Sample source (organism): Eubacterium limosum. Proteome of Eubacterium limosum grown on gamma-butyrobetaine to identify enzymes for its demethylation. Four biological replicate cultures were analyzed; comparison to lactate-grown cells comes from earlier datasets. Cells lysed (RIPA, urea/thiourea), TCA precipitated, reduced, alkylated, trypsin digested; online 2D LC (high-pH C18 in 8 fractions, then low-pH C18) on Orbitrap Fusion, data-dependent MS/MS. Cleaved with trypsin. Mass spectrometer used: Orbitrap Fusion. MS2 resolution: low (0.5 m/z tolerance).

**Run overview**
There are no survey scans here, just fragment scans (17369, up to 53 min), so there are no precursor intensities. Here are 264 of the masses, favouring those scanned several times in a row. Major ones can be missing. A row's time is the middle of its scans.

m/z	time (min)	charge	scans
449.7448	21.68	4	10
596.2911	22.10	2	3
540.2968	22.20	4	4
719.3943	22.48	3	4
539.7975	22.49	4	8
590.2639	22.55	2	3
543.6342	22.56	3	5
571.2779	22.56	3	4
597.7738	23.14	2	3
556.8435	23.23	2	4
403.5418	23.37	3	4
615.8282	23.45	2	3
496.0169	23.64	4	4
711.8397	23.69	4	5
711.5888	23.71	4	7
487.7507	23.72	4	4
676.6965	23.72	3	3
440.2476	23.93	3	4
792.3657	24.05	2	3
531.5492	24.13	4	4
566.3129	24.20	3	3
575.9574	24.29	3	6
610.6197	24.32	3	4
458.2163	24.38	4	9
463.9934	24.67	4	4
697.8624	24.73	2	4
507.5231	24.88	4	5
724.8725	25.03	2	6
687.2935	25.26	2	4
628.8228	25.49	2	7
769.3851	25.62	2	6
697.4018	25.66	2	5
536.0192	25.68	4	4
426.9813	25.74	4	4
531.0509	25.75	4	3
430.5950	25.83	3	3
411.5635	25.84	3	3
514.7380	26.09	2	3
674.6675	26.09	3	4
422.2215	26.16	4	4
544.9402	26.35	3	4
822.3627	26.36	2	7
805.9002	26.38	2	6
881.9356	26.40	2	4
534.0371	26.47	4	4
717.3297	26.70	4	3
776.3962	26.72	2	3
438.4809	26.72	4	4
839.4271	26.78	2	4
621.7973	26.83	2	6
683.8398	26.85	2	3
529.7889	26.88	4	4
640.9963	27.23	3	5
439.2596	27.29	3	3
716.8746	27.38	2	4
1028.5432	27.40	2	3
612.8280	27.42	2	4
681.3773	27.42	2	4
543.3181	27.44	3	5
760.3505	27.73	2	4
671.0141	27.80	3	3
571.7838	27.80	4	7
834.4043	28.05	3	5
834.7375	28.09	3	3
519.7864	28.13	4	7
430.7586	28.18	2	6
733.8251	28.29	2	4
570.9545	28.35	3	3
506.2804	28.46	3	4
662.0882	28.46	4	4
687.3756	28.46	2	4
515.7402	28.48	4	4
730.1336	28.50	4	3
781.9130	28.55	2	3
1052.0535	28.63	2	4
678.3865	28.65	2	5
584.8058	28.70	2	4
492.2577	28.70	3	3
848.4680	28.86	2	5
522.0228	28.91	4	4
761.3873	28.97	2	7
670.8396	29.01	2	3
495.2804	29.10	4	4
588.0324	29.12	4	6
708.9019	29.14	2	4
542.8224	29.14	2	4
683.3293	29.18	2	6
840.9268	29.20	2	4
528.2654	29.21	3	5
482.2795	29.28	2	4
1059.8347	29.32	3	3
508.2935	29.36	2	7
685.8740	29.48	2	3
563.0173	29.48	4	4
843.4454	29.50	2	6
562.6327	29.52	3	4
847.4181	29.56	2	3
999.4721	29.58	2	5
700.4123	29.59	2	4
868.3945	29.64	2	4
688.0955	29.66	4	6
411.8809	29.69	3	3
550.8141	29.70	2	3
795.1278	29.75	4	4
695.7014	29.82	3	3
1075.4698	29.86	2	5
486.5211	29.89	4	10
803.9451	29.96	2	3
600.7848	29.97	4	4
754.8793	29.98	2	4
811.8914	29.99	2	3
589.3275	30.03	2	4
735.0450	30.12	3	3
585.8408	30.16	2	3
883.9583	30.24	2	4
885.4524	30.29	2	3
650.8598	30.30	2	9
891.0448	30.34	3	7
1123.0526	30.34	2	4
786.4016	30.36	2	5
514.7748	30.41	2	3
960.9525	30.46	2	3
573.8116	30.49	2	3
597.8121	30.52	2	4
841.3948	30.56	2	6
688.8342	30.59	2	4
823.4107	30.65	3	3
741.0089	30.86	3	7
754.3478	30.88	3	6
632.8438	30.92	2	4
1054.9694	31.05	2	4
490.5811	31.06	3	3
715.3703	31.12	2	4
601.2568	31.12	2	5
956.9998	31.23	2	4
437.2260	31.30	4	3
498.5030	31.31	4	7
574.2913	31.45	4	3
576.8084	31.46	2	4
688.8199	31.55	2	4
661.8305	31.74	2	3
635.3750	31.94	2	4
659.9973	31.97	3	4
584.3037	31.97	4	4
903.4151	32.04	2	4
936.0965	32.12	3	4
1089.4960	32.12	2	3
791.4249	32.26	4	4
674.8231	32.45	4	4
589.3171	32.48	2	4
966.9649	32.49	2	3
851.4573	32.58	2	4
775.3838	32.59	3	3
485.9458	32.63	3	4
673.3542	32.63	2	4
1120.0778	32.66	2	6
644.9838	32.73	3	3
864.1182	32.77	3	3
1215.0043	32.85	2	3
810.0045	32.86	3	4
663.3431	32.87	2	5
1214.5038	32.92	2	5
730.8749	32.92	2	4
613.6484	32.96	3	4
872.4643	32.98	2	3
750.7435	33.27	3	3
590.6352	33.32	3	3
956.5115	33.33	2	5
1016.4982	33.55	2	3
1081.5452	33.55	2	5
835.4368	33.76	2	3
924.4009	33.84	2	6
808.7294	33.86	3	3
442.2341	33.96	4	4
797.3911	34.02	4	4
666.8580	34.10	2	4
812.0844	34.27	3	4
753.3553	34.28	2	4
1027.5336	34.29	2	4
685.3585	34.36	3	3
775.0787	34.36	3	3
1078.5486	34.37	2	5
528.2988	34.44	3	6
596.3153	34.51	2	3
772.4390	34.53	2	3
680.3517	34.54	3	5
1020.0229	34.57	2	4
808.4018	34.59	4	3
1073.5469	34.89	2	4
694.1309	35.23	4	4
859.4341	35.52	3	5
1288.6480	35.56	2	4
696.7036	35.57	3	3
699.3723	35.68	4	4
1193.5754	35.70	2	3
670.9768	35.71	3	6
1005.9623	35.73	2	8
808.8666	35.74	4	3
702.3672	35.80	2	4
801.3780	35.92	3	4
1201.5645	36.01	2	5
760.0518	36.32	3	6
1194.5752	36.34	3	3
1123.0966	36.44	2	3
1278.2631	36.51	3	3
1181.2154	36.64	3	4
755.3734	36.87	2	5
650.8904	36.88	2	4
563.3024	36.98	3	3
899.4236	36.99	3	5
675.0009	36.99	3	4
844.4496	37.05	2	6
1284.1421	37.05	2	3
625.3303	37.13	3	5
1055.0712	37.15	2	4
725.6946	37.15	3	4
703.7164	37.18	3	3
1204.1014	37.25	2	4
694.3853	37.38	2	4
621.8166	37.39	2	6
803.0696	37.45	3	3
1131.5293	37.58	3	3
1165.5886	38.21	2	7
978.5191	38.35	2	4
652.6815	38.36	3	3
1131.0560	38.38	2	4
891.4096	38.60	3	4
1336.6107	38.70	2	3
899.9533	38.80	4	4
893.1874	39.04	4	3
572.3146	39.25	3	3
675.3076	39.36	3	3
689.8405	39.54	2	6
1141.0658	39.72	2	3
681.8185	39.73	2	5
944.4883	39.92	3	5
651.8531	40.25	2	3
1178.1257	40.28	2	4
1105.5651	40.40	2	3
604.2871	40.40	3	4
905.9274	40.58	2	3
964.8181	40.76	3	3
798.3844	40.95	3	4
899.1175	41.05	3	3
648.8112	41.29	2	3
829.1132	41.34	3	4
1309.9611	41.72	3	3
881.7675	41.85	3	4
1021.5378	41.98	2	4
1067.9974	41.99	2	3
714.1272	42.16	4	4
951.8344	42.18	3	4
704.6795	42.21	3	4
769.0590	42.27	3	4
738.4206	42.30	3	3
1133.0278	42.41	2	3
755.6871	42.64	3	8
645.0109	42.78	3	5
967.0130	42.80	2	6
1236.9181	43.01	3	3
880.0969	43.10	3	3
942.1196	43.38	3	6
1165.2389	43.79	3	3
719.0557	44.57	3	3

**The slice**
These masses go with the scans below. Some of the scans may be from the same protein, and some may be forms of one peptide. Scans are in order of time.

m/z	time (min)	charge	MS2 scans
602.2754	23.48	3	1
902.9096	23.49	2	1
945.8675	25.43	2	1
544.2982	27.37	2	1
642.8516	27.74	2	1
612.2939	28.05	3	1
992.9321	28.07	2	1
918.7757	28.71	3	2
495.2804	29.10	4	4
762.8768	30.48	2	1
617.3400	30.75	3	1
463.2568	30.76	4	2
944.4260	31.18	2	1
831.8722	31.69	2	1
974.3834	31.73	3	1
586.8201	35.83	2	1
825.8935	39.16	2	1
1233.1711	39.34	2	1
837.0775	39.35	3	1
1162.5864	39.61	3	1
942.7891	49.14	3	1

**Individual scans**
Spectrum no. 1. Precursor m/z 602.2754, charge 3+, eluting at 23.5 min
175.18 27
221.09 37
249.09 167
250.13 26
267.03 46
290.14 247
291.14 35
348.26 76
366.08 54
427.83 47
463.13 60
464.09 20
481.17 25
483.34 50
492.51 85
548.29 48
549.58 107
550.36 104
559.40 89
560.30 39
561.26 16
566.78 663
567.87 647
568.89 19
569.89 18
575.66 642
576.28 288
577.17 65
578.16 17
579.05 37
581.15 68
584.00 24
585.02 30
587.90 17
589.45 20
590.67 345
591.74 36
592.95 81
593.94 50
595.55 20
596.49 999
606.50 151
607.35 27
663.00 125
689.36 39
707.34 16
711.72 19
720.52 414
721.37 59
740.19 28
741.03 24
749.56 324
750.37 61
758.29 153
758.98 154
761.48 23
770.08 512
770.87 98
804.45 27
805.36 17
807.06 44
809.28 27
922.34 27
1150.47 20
Identified fragments: 175.18 (y1) | 249.09 (b2-H2O) | 267.03 (b2) | 290.14 (y2) | 348.26 (b3-H2O) | 366.08 (b3) | 427.83 (y7++) | 463.13 (b4-H2O) | 464.09 (b4-H2O 13C) | 481.17 (b4) | 492.51 (y8++) | 549.58 (y9++) | 559.40 (y14+++) | 576.28 (b5-H2O) | 577.17 (b5-H2O 13C) | 592.95 (b10-H2O++) | 596.49 (p-H2O+++) | 606.50 (y10++) | 663.00 (y11++) | 689.36 (b6-H2O) | 707.34 (b6) | 720.52 (y12++) | 740.19 (y6) | 749.56 (b13-H2O++) | 758.29 (b13++) | 770.08 (y13++) | 804.45 (b7-H2O) | 805.36 (b7-H2O 13C)
Proposed peptide: EHVDILDENHPTDDR
How sure: secure
From: 2-oxoacid ferredoxin oxidoreductase (B2M23_11695, A0AAC9QUZ7)

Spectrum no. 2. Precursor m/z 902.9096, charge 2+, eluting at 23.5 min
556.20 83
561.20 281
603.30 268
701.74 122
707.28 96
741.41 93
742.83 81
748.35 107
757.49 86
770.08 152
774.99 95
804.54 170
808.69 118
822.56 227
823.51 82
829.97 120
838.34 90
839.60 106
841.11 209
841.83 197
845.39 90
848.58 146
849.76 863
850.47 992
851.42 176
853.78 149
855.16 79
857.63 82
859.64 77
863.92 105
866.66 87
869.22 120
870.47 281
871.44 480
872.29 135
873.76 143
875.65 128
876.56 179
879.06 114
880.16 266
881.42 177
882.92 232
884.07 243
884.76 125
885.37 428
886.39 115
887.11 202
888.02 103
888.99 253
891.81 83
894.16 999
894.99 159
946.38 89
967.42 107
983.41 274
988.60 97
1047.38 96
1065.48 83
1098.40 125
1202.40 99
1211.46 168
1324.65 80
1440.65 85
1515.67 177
Identified fragments: 603.30 (y5) | 707.28 (b6) | 770.08 (y13++) | 838.34 (y14++) | 894.16 (p-H2O++) | 983.41 (y8) | 1047.38 (b9-H2O) | 1065.48 (b9) | 1098.40 (y9) | 1211.46 (y10) | 1324.65 (y11) | 1515.67 (b13)
Proposed peptide: EHVDILDENHPTDDR
How sure: secure
From: 2-oxoacid ferredoxin oxidoreductase (B2M23_11695, A0AAC9QUZ7)

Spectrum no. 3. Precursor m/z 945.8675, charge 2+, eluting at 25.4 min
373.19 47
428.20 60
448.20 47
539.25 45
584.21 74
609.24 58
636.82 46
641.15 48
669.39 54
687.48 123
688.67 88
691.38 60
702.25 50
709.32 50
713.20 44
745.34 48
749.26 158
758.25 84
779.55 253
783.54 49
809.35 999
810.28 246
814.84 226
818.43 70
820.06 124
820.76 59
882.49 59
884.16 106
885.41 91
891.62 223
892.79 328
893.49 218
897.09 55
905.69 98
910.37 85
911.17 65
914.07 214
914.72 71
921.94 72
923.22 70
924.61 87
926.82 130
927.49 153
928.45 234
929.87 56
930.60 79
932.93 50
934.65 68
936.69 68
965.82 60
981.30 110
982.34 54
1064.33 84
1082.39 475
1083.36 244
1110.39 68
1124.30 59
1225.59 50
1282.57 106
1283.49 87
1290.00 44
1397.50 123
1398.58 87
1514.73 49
Identified fragments: none made
Proposed peptide: none found

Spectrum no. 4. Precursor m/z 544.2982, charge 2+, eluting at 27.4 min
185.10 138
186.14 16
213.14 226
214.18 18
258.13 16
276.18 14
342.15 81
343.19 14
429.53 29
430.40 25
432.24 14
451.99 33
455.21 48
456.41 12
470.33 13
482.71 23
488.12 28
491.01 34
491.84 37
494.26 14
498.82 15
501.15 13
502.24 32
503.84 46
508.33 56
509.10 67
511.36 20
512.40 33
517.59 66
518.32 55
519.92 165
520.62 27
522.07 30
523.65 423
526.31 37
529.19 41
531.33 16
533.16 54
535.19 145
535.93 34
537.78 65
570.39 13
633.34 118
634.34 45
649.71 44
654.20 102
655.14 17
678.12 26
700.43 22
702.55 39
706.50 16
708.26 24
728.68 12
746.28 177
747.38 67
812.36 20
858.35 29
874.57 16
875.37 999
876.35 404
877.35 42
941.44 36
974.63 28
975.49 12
Identified fragments: 185.10 (a2) | 213.14 (b2) | 342.15 (b3) | 455.21 (b4) | 456.41 (b4 13C) | 518.32 (y4) | 535.19 (p-H2O++) | 633.34 (y5) | 634.34 (y5 13C) | 746.28 (y6) | 747.38 (y6 13C) | 812.36 (b7) | 858.35 (y7-NH3) | 875.37 (y7) | 876.35 (y7 13C) | 941.44 (b8)
Proposed peptide: IVEIDEIEK
How sure: secure
From: Magnesium transporter (B2M23_12570, A0AAC9W3Q9)

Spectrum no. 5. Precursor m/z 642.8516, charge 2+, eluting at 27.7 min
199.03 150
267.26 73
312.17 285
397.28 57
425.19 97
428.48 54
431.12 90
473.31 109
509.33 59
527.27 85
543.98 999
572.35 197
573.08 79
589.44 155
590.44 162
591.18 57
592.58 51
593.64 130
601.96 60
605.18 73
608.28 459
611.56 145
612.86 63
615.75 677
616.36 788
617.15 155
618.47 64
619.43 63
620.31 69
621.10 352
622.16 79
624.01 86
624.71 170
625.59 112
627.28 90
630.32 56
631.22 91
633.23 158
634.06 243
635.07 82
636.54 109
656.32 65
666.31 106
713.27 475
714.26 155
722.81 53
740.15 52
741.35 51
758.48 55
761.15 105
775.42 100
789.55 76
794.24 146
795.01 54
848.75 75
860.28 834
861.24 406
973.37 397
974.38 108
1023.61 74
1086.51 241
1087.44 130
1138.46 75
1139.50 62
Identified fragments: 199.03 (b2) | 312.17 (b3) | 397.28 (a4) | 425.19 (b4) | 431.12 (y7++) | 509.33 (y4-H2O) | 527.27 (y4) | 543.98 (y9++) | 572.35 (b5) | 634.06 (p-H2O++) | 656.32 (y5) | 713.27 (y6) | 714.26 (y6 13C) | 758.48 (b7) | 860.28 (y7) | 861.24 (y7 13C) | 973.37 (y8) | 974.38 (y8 13C) | 1023.61 (b9) | 1086.51 (y9) | 1087.44 (y9 13C) | 1138.46 (b10) | 1139.50 (b10 13C)
Proposed peptide: VVLLFGEQHDK
How sure: secure
From: Nitroreductase (B2M23_12485, A0AAC9W3Q5)

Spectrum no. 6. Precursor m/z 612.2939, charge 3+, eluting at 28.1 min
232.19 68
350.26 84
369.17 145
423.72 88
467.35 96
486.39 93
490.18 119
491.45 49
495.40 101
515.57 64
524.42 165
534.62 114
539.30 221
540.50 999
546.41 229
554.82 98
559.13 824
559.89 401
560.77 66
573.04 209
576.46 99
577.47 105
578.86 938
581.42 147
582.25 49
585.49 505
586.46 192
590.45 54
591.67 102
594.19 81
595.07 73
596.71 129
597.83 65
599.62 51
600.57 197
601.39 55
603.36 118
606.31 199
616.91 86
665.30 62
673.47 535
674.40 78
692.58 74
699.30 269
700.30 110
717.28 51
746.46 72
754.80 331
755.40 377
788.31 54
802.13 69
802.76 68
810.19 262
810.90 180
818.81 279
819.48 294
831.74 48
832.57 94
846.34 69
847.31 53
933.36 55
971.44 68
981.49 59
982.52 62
Identified fragments: 232.19 (y2) | 369.17 (y3) | 423.72 (y7++) | 467.35 (y8++) | 486.39 (b9-H2O++) | 490.18 (b4) | 495.40 (b9++) | 524.42 (y9++) | 539.30 (y5) | 546.41 (y14+++) | 578.86 (y15+++) | 603.36 (b5) | 606.31 (p-H2O+++) | 616.91 (y11++) | 673.47 (y12++) | 699.30 (y6) | 717.28 (b6) | 754.80 (y13++) | 788.31 (b7) | 818.81 (y14++) | 846.34 (y7) | 933.36 (y8) | 971.44 (b9-H2O)
Proposed peptide: TPQYLNANSFC(+57.02)GLHGR
How sure: secure
From: 2-oxoacid ferredoxin oxidoreductase (B2M23_11695, A0AAC9QUZ7)

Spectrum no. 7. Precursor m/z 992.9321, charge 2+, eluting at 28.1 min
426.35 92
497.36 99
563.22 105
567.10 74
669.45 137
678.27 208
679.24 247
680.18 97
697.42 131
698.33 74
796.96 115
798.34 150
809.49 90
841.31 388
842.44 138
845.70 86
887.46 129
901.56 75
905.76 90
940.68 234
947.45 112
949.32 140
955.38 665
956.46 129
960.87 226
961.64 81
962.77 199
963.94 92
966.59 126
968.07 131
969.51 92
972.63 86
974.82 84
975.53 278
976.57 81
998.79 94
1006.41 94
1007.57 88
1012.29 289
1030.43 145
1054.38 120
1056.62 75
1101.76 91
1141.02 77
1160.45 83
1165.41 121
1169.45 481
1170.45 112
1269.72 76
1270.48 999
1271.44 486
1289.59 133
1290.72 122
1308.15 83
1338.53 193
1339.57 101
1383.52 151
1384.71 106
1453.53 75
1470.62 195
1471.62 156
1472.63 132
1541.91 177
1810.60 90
Identified fragments: 563.22 (y4) | 678.27 (y5) | 697.42 (b7-H2O) | 798.34 (b8-H2O) | 841.31 (y6) | 842.44 (y6 13C) | 955.38 (y7) | 956.46 (y7 13C) | 1030.43 (b10) | 1054.38 (y8) | 1169.45 (y9) | 1170.45 (y9 13C) | 1270.48 (y10) | 1271.44 (y10 13C) | 1289.59 (b12-H2O) | 1290.72 (b12-H2O 13C) | 1383.52 (y11) | 1384.71 (y11 13C) | 1453.53 (y12-NH3) | 1470.62 (y12) | 1471.62 (y12 13C) | 1810.60 (b16)
Proposed peptide: ENAEASITDVNYDEC(+57.02)VR
How sure: secure
From: Diaminopropionate ammonia-lyase (dpaL, A0ABT5UMM7)

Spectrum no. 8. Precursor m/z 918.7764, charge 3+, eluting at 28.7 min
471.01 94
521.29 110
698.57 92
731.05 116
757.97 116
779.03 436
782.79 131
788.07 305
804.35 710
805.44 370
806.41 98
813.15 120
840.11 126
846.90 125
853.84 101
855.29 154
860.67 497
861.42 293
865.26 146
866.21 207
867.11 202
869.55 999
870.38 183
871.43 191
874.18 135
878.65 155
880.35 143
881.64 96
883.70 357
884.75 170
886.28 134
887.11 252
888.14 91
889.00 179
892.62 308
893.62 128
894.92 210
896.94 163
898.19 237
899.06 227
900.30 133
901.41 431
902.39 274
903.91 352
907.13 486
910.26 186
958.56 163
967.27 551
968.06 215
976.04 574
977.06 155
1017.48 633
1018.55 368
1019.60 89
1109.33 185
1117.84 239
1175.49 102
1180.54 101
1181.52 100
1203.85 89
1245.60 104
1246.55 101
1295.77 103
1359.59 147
Identified fragments: 521.29 (y5) | 698.57 (y13++) | 731.05 (b13++) | 779.03 (b14-H2O++) | 788.07 (b14++) | 804.35 (y8) | 805.44 (y8 13C) | 855.29 (y16++) | 860.67 (b15-H2O++) | 869.55 (b15++) | 976.04 (b17++) | 1017.48 (y10) | 1018.55 (y10 13C) | 1117.84 (b20++) | 1180.54 (y11) | 1203.85 (b22++) | 1245.60 (b11) | 1246.55 (b11 13C) | 1295.77 (b24-H2O++) | 1359.59 (b12)
Proposed peptide: LNISEHSTYEANTNYVNPSVATMAK
How sure: probable
From: B12-binding domain-containing radical SAM protein (B2M23_05565, A0AAC9QSZ0)

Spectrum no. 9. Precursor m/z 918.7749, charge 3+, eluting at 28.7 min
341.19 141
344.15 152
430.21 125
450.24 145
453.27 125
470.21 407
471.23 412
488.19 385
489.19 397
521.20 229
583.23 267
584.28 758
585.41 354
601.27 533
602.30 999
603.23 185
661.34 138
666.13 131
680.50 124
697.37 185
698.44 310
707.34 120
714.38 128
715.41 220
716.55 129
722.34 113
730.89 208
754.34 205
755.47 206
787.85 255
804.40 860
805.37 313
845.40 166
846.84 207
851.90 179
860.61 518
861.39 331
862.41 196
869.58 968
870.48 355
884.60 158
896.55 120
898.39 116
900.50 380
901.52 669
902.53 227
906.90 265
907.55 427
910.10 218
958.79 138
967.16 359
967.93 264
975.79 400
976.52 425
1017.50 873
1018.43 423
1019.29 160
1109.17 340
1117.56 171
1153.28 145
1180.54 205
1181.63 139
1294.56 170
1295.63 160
Same precursor as scan 8 and at about the same time. The peaks in common include that scan's b15++, b17++, b20++, y5, y8, y10, y11 and y13++.
Identified fragments: 341.19 (b3) | 450.24 (y4) | 521.20 (y5) | 680.50 (b12++) | 698.44 (y13++) | 707.34 (y7) | 730.89 (b13++) | 755.47 (y14++) | 787.85 (b14++) | 804.40 (y8) | 805.37 (y8 13C) | 869.58 (b15++) | 910.10 (b16-H2O++) | 975.79 (b17++) | 1017.50 (y10) | 1018.43 (y10 13C) | 1117.56 (b20++) | 1153.28 (b21++) | 1180.54 (y11) | 1181.63 (y11 13C) | 1294.56 (y12) | 1295.63 (y12 13C)
Proposed peptide: LNISEHSTYEANTNYVNPSVATMAK
How sure: probable
From: B12-binding domain-containing radical SAM protein (B2M23_05565, A0AAC9QSZ0)

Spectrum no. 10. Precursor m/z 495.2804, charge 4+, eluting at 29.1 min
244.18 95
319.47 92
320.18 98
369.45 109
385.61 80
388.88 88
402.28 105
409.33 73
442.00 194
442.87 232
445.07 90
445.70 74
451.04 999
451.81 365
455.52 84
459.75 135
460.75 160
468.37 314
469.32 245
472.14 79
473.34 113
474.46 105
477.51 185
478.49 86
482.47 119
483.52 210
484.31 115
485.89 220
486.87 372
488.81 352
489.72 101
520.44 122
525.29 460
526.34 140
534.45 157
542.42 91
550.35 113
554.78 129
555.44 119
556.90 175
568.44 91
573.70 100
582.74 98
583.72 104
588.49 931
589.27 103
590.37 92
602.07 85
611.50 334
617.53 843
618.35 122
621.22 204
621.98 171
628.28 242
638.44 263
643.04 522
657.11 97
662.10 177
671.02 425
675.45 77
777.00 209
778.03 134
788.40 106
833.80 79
Identified fragments: 409.33 (b4-NH3) | 451.04 (y12+++) | 468.37 (y4) | 525.29 (y5) | 526.34 (y5 13C) | 554.78 (y10++) | 556.90 (b10++) | 588.49 (y16+++) | 617.53 (y17+++) | 628.28 (b6) | 638.44 (y6) | 671.02 (b12++) | 777.00 (y14++) | 833.80 (y15++)
Proposed peptide: KSPISDNKIEEVIGHAIK
How sure: secure
From: Nitroreductase (B2M23_12485, A0AAC9W3Q5)

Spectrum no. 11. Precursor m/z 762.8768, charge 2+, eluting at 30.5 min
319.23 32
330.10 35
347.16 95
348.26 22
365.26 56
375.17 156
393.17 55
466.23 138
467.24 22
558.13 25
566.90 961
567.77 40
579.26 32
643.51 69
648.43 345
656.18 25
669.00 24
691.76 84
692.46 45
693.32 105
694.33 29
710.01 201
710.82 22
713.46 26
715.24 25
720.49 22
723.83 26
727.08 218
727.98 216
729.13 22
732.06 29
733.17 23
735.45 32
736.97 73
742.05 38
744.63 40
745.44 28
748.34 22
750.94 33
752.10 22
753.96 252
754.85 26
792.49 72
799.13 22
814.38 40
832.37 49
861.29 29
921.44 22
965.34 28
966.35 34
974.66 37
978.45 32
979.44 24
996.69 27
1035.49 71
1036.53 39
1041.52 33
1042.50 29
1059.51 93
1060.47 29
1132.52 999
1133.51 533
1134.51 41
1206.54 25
Identified fragments: 319.23 (y3) | 365.26 (a4) | 375.17 (b4-H2O) | 393.17 (b4) | 466.23 (y4) | 467.24 (y4 13C) | 566.90 (y11++) | 579.26 (y5) | 648.43 (y12++) | 691.76 (y13++) | 693.32 (y6) | 694.33 (y6 13C) | 715.24 (b8-H2O) | 753.96 (p-H2O++) | 792.49 (y7) | 814.38 (b9-H2O) | 832.37 (b9) | 921.44 (y8) | 978.45 (y9) | 979.44 (y9 13C) | 1035.49 (y10) | 1036.53 (y10 13C) | 1041.52 (b11-H2O) | 1059.51 (b11) | 1060.47 (b11 13C) | 1132.52 (y11) | 1133.51 (y11 13C) | 1206.54 (b12)
Proposed peptide: AASYPGGEVNIFGSR
How sure: secure
From: B12-binding domain-containing radical SAM protein (B2M23_05565, A0AAC9QSZ0)

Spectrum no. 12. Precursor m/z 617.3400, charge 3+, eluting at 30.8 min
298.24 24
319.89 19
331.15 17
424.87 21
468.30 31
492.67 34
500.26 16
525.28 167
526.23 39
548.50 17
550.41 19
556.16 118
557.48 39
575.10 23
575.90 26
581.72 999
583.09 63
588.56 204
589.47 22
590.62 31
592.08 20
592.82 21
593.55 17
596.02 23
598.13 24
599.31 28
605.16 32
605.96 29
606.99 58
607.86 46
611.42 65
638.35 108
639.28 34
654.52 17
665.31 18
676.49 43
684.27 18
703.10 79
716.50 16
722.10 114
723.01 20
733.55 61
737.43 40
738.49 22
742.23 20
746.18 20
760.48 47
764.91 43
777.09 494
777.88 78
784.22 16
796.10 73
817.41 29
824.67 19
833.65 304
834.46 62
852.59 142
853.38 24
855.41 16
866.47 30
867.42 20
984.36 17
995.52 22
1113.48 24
Compared with scan 10, the neutral mass is about 128.09 Da lighter. Shared peaks include that scan's y4, y5, y6, y14++, y15++ and y16+++. Shifted by that mass, divided by the ion's charge: scan 10's b12++ to 606.99 (b11++ here).
Identified fragments: 298.24 (b3) | 468.30 (y4) | 525.28 (y5) | 526.23 (y5 13C) | 556.16 (y15+++) | 557.48 (b10++) | 588.56 (y16+++) | 606.99 (b11++) | 638.35 (y6) | 639.28 (y6 13C) | 733.55 (y13++) | 737.43 (y7) | 738.49 (y7 13C) | 742.23 (b7) | 760.48 (b14++) | 777.09 (y14++) | 796.10 (b15++) | 833.65 (y15++) | 852.59 (b16++) | 855.41 (b8) | 866.47 (y8) | 867.42 (y8 13C) | 995.52 (y9) | 1113.48 (b10)
Proposed peptide: SPISDNKIEEVIGHAIK
How sure: secure
From: Nitroreductase (B2M23_12485, A0AAC9W3Q5)

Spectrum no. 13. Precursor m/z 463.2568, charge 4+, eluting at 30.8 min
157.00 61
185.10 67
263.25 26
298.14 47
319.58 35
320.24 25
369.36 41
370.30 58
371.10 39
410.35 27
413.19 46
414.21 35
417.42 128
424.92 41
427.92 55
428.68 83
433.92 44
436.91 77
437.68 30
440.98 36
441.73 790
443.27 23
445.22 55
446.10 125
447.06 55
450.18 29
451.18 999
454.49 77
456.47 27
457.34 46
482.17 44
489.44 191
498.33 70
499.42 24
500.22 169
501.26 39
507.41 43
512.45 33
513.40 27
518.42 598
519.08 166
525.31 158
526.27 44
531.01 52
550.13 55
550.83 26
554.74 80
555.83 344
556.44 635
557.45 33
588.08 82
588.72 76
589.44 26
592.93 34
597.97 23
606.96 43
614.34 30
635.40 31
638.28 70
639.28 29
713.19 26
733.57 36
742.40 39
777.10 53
Same neutral mass as scan 12, in a different charge state and at about the same time. Shared peaks include that scan's b3, b7, y5 and y15+++.
Identified fragments: 185.10 (b2) | 298.14 (b3) | 428.68 (b8++) | 451.18 (y12+++) | 489.44 (y13+++ or y9-H2O++) | 500.22 (b5) | 501.26 (b5 13C) | 518.42 (y14+++) | 525.31 (y5) | 526.27 (y5 13C) | 556.44 (y15+++) | 614.34 (b6) | 742.40 (b7)
Proposed peptide: SPISDNKIEEVIGHAIK
How sure: secure
From: Nitroreductase (B2M23_12485, A0AAC9W3Q5)

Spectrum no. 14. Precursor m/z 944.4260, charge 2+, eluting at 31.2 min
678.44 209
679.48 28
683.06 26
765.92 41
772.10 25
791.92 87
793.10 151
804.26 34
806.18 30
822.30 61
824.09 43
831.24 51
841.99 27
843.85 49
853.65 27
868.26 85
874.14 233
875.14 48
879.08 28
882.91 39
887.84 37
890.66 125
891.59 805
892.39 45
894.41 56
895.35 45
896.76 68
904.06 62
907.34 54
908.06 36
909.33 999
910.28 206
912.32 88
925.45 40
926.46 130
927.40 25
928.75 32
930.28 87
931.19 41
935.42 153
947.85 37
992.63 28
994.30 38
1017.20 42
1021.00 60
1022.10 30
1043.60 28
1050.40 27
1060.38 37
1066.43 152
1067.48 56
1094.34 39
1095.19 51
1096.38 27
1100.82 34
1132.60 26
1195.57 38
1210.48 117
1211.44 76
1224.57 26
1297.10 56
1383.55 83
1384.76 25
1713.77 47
Identified fragments: 678.44 (y5) | 679.48 (y5 13C) | 765.92 (y13++) | 887.84 (y15++) | 894.41 (y7) | 935.42 (p-H2O++) | 994.30 (b9) | 1066.43 (y9) | 1195.57 (y10) | 1210.48 (b11) | 1211.44 (b11 13C) | 1383.55 (y12) | 1713.77 (b15)
Proposed peptide: IIMFSTEGDTDPENYR
How sure: secure
From: Diaminopropionate ammonia-lyase (dpaL, A0ABT5UMM7)

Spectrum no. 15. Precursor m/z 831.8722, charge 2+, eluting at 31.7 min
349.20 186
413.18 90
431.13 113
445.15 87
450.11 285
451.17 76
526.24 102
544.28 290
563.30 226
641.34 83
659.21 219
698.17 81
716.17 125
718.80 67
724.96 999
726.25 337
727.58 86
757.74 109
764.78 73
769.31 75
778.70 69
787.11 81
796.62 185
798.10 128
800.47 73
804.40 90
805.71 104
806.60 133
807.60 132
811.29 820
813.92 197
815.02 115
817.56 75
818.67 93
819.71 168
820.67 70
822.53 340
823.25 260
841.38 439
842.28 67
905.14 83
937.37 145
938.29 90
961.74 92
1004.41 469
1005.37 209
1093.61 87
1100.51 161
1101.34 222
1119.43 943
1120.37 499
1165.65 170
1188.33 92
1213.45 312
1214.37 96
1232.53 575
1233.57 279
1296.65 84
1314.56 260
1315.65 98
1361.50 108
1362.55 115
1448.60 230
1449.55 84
Identified fragments: 349.20 (y3) | 413.18 (b4-H2O) | 431.13 (b4) | 450.11 (y4) | 451.17 (y4 13C) | 526.24 (b5-H2O) | 544.28 (b5) | 563.30 (y5) | 659.21 (b6) | 724.96 (y12++) | 726.25 (y6) | 804.40 (b7-H2O) | 822.53 (p-H2O++) | 841.38 (y7) | 842.28 (y7 13C) | 937.37 (b8) | 938.29 (b8 13C) | 1004.41 (y8) | 1005.37 (y8 13C) | 1100.51 (b9) | 1119.43 (y9) | 1120.37 (y9 13C) | 1213.45 (b10) | 1214.37 (b10 13C) | 1232.53 (y10) | 1233.57 (y10 13C) | 1314.56 (b11) | 1315.65 (b11 13C) | 1361.50 (y11) | 1362.55 (y11 13C) | 1448.60 (y12) | 1449.55 (y12 13C)
Proposed peptide: DVSELDYDYLTSDK
How sure: secure
From: Diaminopropionate ammonia-lyase (dpaL, A0ABT5UMM7)

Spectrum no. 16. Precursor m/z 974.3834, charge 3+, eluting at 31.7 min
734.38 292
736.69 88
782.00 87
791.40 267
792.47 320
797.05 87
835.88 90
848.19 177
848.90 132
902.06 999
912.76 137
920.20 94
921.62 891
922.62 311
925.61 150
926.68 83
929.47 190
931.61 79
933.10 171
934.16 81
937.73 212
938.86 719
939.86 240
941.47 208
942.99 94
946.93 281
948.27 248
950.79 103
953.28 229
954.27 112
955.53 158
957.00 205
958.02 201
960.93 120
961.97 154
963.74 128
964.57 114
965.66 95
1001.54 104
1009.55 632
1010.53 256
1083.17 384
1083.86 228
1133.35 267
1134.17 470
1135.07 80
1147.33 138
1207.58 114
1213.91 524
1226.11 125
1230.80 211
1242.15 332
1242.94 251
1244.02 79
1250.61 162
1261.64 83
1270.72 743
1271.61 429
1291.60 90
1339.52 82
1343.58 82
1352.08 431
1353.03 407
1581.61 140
Identified fragments: 734.38 (y12++) | 791.40 (y13++) | 848.19 (y14++ or b14-H2O++) | 902.06 (y22+++) | 929.47 (y15++) | 938.86 (b15++) | 1009.55 (y16++) | 1083.17 (y17++) | 1133.35 (y18++) | 1207.58 (y10) | 1213.91 (y19++) | 1242.15 (y20++) | 1270.72 (y21++) | 1339.52 (b11) | 1352.08 (y22++) | 1581.61 (y13)
Proposed peptide: GC(+57.02)YGGC(+57.02)TFC(+57.02)YINPYYGADEMHC(+57.02)PK with an M+1 precursor
How sure: secure
From: B12-binding domain-containing radical SAM protein (B2M23_05565, A0AAC9QSZ0)

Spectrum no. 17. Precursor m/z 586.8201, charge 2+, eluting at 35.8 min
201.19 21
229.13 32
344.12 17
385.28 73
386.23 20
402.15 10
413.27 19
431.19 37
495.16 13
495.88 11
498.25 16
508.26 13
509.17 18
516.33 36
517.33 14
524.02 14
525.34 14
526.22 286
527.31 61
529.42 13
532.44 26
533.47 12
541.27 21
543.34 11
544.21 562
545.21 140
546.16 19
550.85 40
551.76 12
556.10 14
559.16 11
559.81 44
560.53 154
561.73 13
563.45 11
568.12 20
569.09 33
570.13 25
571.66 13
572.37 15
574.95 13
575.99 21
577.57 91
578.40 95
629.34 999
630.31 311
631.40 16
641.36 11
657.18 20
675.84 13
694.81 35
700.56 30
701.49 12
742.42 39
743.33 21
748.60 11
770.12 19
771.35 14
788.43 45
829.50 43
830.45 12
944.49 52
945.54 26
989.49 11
Identified fragments: 201.19 (a2) | 229.13 (b2) | 385.28 (y3) | 386.23 (y3 13C) | 431.19 (b4) | 516.33 (a5) | 526.22 (b5-H2O) | 527.31 (b5-H2O 13C) | 532.44 (y4) | 533.47 (y4 13C) | 544.21 (b5) | 545.21 (b5 13C) | 577.57 (p-H2O++) | 629.34 (y5) | 630.31 (y5 13C) | 742.42 (y6) | 743.33 (y6 13C) | 788.43 (b7) | 829.50 (y7) | 830.45 (y7 13C) | 944.49 (y8) | 945.54 (y8 13C)
Proposed peptide: DLDSLPFPLR
How sure: secure
From: B12-binding domain-containing radical SAM protein (B2M23_05565, A0AAC9QSZ0)

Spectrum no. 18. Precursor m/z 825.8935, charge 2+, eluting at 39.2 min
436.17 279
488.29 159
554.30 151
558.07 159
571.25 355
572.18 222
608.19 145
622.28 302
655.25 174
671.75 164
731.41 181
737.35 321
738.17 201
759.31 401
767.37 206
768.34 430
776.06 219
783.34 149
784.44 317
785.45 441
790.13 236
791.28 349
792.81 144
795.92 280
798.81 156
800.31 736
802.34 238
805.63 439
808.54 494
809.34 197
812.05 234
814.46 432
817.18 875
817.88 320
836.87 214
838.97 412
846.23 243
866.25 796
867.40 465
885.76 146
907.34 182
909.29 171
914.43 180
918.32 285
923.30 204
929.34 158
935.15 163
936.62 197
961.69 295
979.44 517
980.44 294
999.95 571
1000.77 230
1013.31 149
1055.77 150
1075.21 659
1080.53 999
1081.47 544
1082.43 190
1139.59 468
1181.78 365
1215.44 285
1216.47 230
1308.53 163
Identified fragments: 436.17 (y3) | 554.30 (b5-NH3) | 571.25 (b5) | 622.28 (y4) | 655.25 (b6-NH3) | 737.35 (y5) | 738.17 (y5 13C) | 767.37 (b7-H2O) | 768.34 (y12++ or b7-NH3) | 785.45 (b7) | 817.18 (p-H2O++) | 866.25 (y6) | 867.40 (y6 13C) | 914.43 (b8) | 979.44 (y7) | 980.44 (y7 13C) | 1080.53 (y8) | 1081.47 (y8 13C) | 1215.44 (b10) | 1216.47 (b10 13C)
Proposed peptide: DLDNLTIEDWFNR
How sure: secure
From: Oleate hydratase (PTZ04_07410, A0ABT5UMU9)

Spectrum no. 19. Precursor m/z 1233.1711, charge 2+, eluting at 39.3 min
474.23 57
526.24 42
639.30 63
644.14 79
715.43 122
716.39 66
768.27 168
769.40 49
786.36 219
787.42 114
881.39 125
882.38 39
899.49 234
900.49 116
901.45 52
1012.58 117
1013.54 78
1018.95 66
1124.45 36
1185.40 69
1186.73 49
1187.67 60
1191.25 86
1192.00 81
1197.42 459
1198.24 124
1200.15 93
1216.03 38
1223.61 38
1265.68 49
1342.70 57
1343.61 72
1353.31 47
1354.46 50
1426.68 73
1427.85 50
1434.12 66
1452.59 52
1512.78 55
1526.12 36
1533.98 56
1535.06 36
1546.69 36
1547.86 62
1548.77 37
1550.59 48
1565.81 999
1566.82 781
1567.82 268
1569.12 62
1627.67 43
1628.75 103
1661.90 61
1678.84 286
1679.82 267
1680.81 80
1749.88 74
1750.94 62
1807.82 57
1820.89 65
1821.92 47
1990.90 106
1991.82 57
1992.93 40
Identified fragments: 526.24 (b5-H2O) | 639.30 (b6-H2O) | 716.39 (y8) | 768.27 (b7-H2O) | 786.36 (b7) | 787.42 (y9) | 881.39 (b8-H2O) | 899.49 (b8) | 900.49 (y10) | 901.45 (y10 13C) | 1013.54 (y11) | 1018.95 (y20++) | 1223.61 (y13-NH3) | 1452.59 (b13) | 1547.86 (b14-H2O) | 1565.81 (b14) | 1566.82 (y16) | 1567.82 (y16 13C) | 1678.84 (b15) | 1749.88 (b16) | 1750.94 (b16 13C) | 1820.89 (b17) | 1821.92 (b17 13C) | 1990.90 (b19) | 1991.82 (b19 13C)
Proposed peptide: SVLEDLELPNDQVLLAAGIGQ(+0.98)AAK
How sure: favoured
Runners-up: SVLEDLELPNDQVLLAAGIGQAAK with an M+1 precursor, outside chance
A deamidated peptide is hard to tell from a heavier isotope of the unmodified one.
From: 2-oxoacid ferredoxin oxidoreductase (B2M23_11695, A0AAC9QUZ7)

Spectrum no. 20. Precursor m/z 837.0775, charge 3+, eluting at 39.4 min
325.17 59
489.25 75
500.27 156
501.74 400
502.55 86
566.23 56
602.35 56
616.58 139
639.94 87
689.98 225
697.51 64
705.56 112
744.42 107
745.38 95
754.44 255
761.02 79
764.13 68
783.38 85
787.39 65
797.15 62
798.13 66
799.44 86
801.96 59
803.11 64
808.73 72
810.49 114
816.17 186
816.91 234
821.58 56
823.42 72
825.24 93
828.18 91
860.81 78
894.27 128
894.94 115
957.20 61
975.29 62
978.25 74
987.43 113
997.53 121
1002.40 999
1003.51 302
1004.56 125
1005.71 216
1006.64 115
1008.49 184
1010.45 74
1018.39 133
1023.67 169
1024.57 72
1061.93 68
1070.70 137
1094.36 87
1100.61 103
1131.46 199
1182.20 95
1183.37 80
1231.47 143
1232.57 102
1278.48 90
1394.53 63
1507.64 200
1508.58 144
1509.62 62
Identified fragments: 489.25 (y4) | 500.27 (b5) | 501.74 (y9++) | 566.23 (y10++) | 602.35 (y5) | 616.58 (b12++) | 639.94 (y11++) | 689.98 (b13++) | 705.56 (y12++) | 754.44 (b14++) | 783.38 (b8) | 803.11 (b15++) | 860.81 (b16++) | 894.94 (b17-H2O++) | 957.20 (y17++) | 987.43 (b10) | 1002.40 (y9) | 1003.51 (y9 13C) | 1005.71 (y18++) | 1100.61 (b11) | 1131.46 (y10) | 1182.20 (b22++ or y22-NH3++) | 1231.47 (b12) | 1232.57 (b12 13C) | 1278.48 (y11) | 1507.64 (b14) | 1508.58 (b14 13C)
Proposed peptide: EAGIEPSVGFIMFEPDSTINDLK
How sure: probable
From: B12-binding domain-containing radical SAM protein (B2M23_05565, A0AAC9QSZ0)

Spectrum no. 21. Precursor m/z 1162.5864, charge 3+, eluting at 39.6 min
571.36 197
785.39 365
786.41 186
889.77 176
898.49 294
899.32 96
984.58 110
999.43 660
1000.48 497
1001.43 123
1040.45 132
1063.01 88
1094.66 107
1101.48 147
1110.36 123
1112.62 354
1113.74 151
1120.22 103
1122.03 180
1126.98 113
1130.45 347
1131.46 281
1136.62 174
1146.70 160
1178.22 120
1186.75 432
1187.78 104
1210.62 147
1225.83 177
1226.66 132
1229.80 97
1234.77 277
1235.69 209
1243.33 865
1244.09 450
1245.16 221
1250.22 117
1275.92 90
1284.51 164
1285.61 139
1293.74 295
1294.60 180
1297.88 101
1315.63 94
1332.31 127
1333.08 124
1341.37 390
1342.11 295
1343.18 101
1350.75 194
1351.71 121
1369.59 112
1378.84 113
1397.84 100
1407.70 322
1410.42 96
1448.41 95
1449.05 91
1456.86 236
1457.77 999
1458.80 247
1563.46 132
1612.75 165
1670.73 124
Identified fragments: 571.36 (y5) | 785.39 (y7) | 786.41 (y7 13C) | 898.49 (y8) | 899.32 (y8 13C) | 999.43 (y9) | 1000.48 (y9 13C) | 1094.66 (b19++ or y10-H2O) | 1112.62 (y10) | 1113.74 (y10 13C) | 1130.45 (b20++) | 1186.75 (b21++) | 1225.83 (y11) | 1226.66 (y11 13C) | 1243.33 (b22++) | 1293.74 (b23++) | 1341.37 (b24-H2O++) | 1407.70 (b25++) | 1448.41 (b26-H2O++)
Proposed peptide: AALDEEEISRVELDEDMNQALITIDVPIVDK with an M+2 precursor
How sure: uncertain
Runners-up: AALDEEEISRVELDEDMN(+0.98)QALITIDVPIVDK with an M+1 precursor, outside chance; AALDEEEISRVELDEDMNQ(+0.98)ALITIDVPIVDK with an M+1 precursor, outside chance
A deamidated peptide is hard to tell from a heavier isotope of the unmodified one.
From: Magnesium transporter (B2M23_12570, A0AAC9W3Q9)

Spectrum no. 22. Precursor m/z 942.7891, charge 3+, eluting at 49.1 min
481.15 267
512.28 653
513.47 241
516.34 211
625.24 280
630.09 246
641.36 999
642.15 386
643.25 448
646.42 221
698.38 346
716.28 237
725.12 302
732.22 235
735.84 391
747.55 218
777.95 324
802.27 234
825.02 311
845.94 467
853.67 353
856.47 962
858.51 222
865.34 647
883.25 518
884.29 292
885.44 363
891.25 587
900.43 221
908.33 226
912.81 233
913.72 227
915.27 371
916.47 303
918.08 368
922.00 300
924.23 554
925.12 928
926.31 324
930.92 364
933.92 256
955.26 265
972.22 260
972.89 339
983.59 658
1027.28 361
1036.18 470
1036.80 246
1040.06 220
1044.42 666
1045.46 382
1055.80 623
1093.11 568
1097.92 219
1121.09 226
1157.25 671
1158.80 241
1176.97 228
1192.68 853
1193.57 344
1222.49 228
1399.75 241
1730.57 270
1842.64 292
Identified fragments: none made
Proposed peptide: unassigned

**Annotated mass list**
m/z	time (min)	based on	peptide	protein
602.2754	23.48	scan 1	EHVDILDENHPTDDR	2-oxoacid ferredoxin oxidoreductase (A0AAC9QUZ7)
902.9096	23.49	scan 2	EHVDILDENHPTDDR	2-oxoacid ferredoxin oxidoreductase (A0AAC9QUZ7)
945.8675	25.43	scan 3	unknown	-
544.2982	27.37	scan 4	IVEIDEIEK	Magnesium transporter (A0AAC9W3Q9)
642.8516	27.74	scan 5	VVLLFGEQHDK	Nitroreductase (A0AAC9W3Q5)
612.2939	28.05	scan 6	TPQYLNANSFC(+57.02)GLHGR	2-oxoacid ferredoxin oxidoreductase (A0AAC9QUZ7)
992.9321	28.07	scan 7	ENAEASITDVNYDEC(+57.02)VR	dpaL
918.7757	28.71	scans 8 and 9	LNISEHSTYEANTNYVNPSVATMAK	B12-binding domain-containing radical SAM protein (A0AAC9QSZ0)
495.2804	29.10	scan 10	KSPISDNKIEEVIGHAIK	Nitroreductase (A0AAC9W3Q5)
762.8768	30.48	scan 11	AASYPGGEVNIFGSR	B12-binding domain-containing radical SAM protein (A0AAC9QSZ0)
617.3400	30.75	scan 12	SPISDNKIEEVIGHAIK	Nitroreductase (A0AAC9W3Q5)
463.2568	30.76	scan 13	SPISDNKIEEVIGHAIK	Nitroreductase (A0AAC9W3Q5)
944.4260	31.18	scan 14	IIMFSTEGDTDPENYR	dpaL
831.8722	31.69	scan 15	DVSELDYDYLTSDK	dpaL
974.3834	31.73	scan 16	GC(+57.02)YGGC(+57.02)TFC(+57.02)YINPYYGADEMHC(+57.02)PK with an M+1 precursor	B12-binding domain-containing radical SAM protein (A0AAC9QSZ0)
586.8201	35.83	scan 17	DLDSLPFPLR	B12-binding domain-containing radical SAM protein (A0AAC9QSZ0)
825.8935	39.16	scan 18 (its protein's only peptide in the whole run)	DLDNLTIEDWFNR	Oleate hydratase (A0ABT5UMU9) (rests on one peptide)
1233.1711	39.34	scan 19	SVLEDLELPNDQVLLAAGIGQ(+0.98)AAK (uncertain)	2-oxoacid ferredoxin oxidoreductase (A0AAC9QUZ7)
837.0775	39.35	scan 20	EAGIEPSVGFIMFEPDSTINDLK	B12-binding domain-containing radical SAM protein (A0AAC9QSZ0)
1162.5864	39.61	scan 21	AALDEEEISRVELDEDMNQALITIDVPIVDK with an M+2 precursor (uncertain)	Magnesium transporter (A0AAC9W3Q9)
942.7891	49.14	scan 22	unknown	-

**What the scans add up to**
- Scans 1, 2, 6 and 19: 3 peptides of 2-oxoacid ferredoxin oxidoreductase (B2M23_11695, A0AAC9QUZ7). These scans cover residues 26-65 and 209-223 of its 281 residues.
- Scans 4 and 21: 2 peptides of Magnesium transporter (B2M23_12570, A0AAC9W3Q9). These scans cover residues 12-20 and 50-80 of its 310 residues.
- Scans 5, 10, 12 and 13: 3 peptides of Nitroreductase (B2M23_12485, A0AAC9W3Q5). These scans cover residues 21-38 and 51-61 of its 199 residues.
- Scans 7, 14 and 15: 3 peptides of Diaminopropionate ammonia-lyase (dpaL, A0ABT5UMM7). These scans cover residues 94-107, 159-175 and 377-392 of its 403 residues.
- Scans 8, 9, 11, 16, 17 and 20: 5 peptides of B12-binding domain-containing radical SAM protein (B2M23_05565, A0AAC9QSZ0). These scans cover residues 170-179, 181-219, 334-356 and 400-424 of its 499 residues.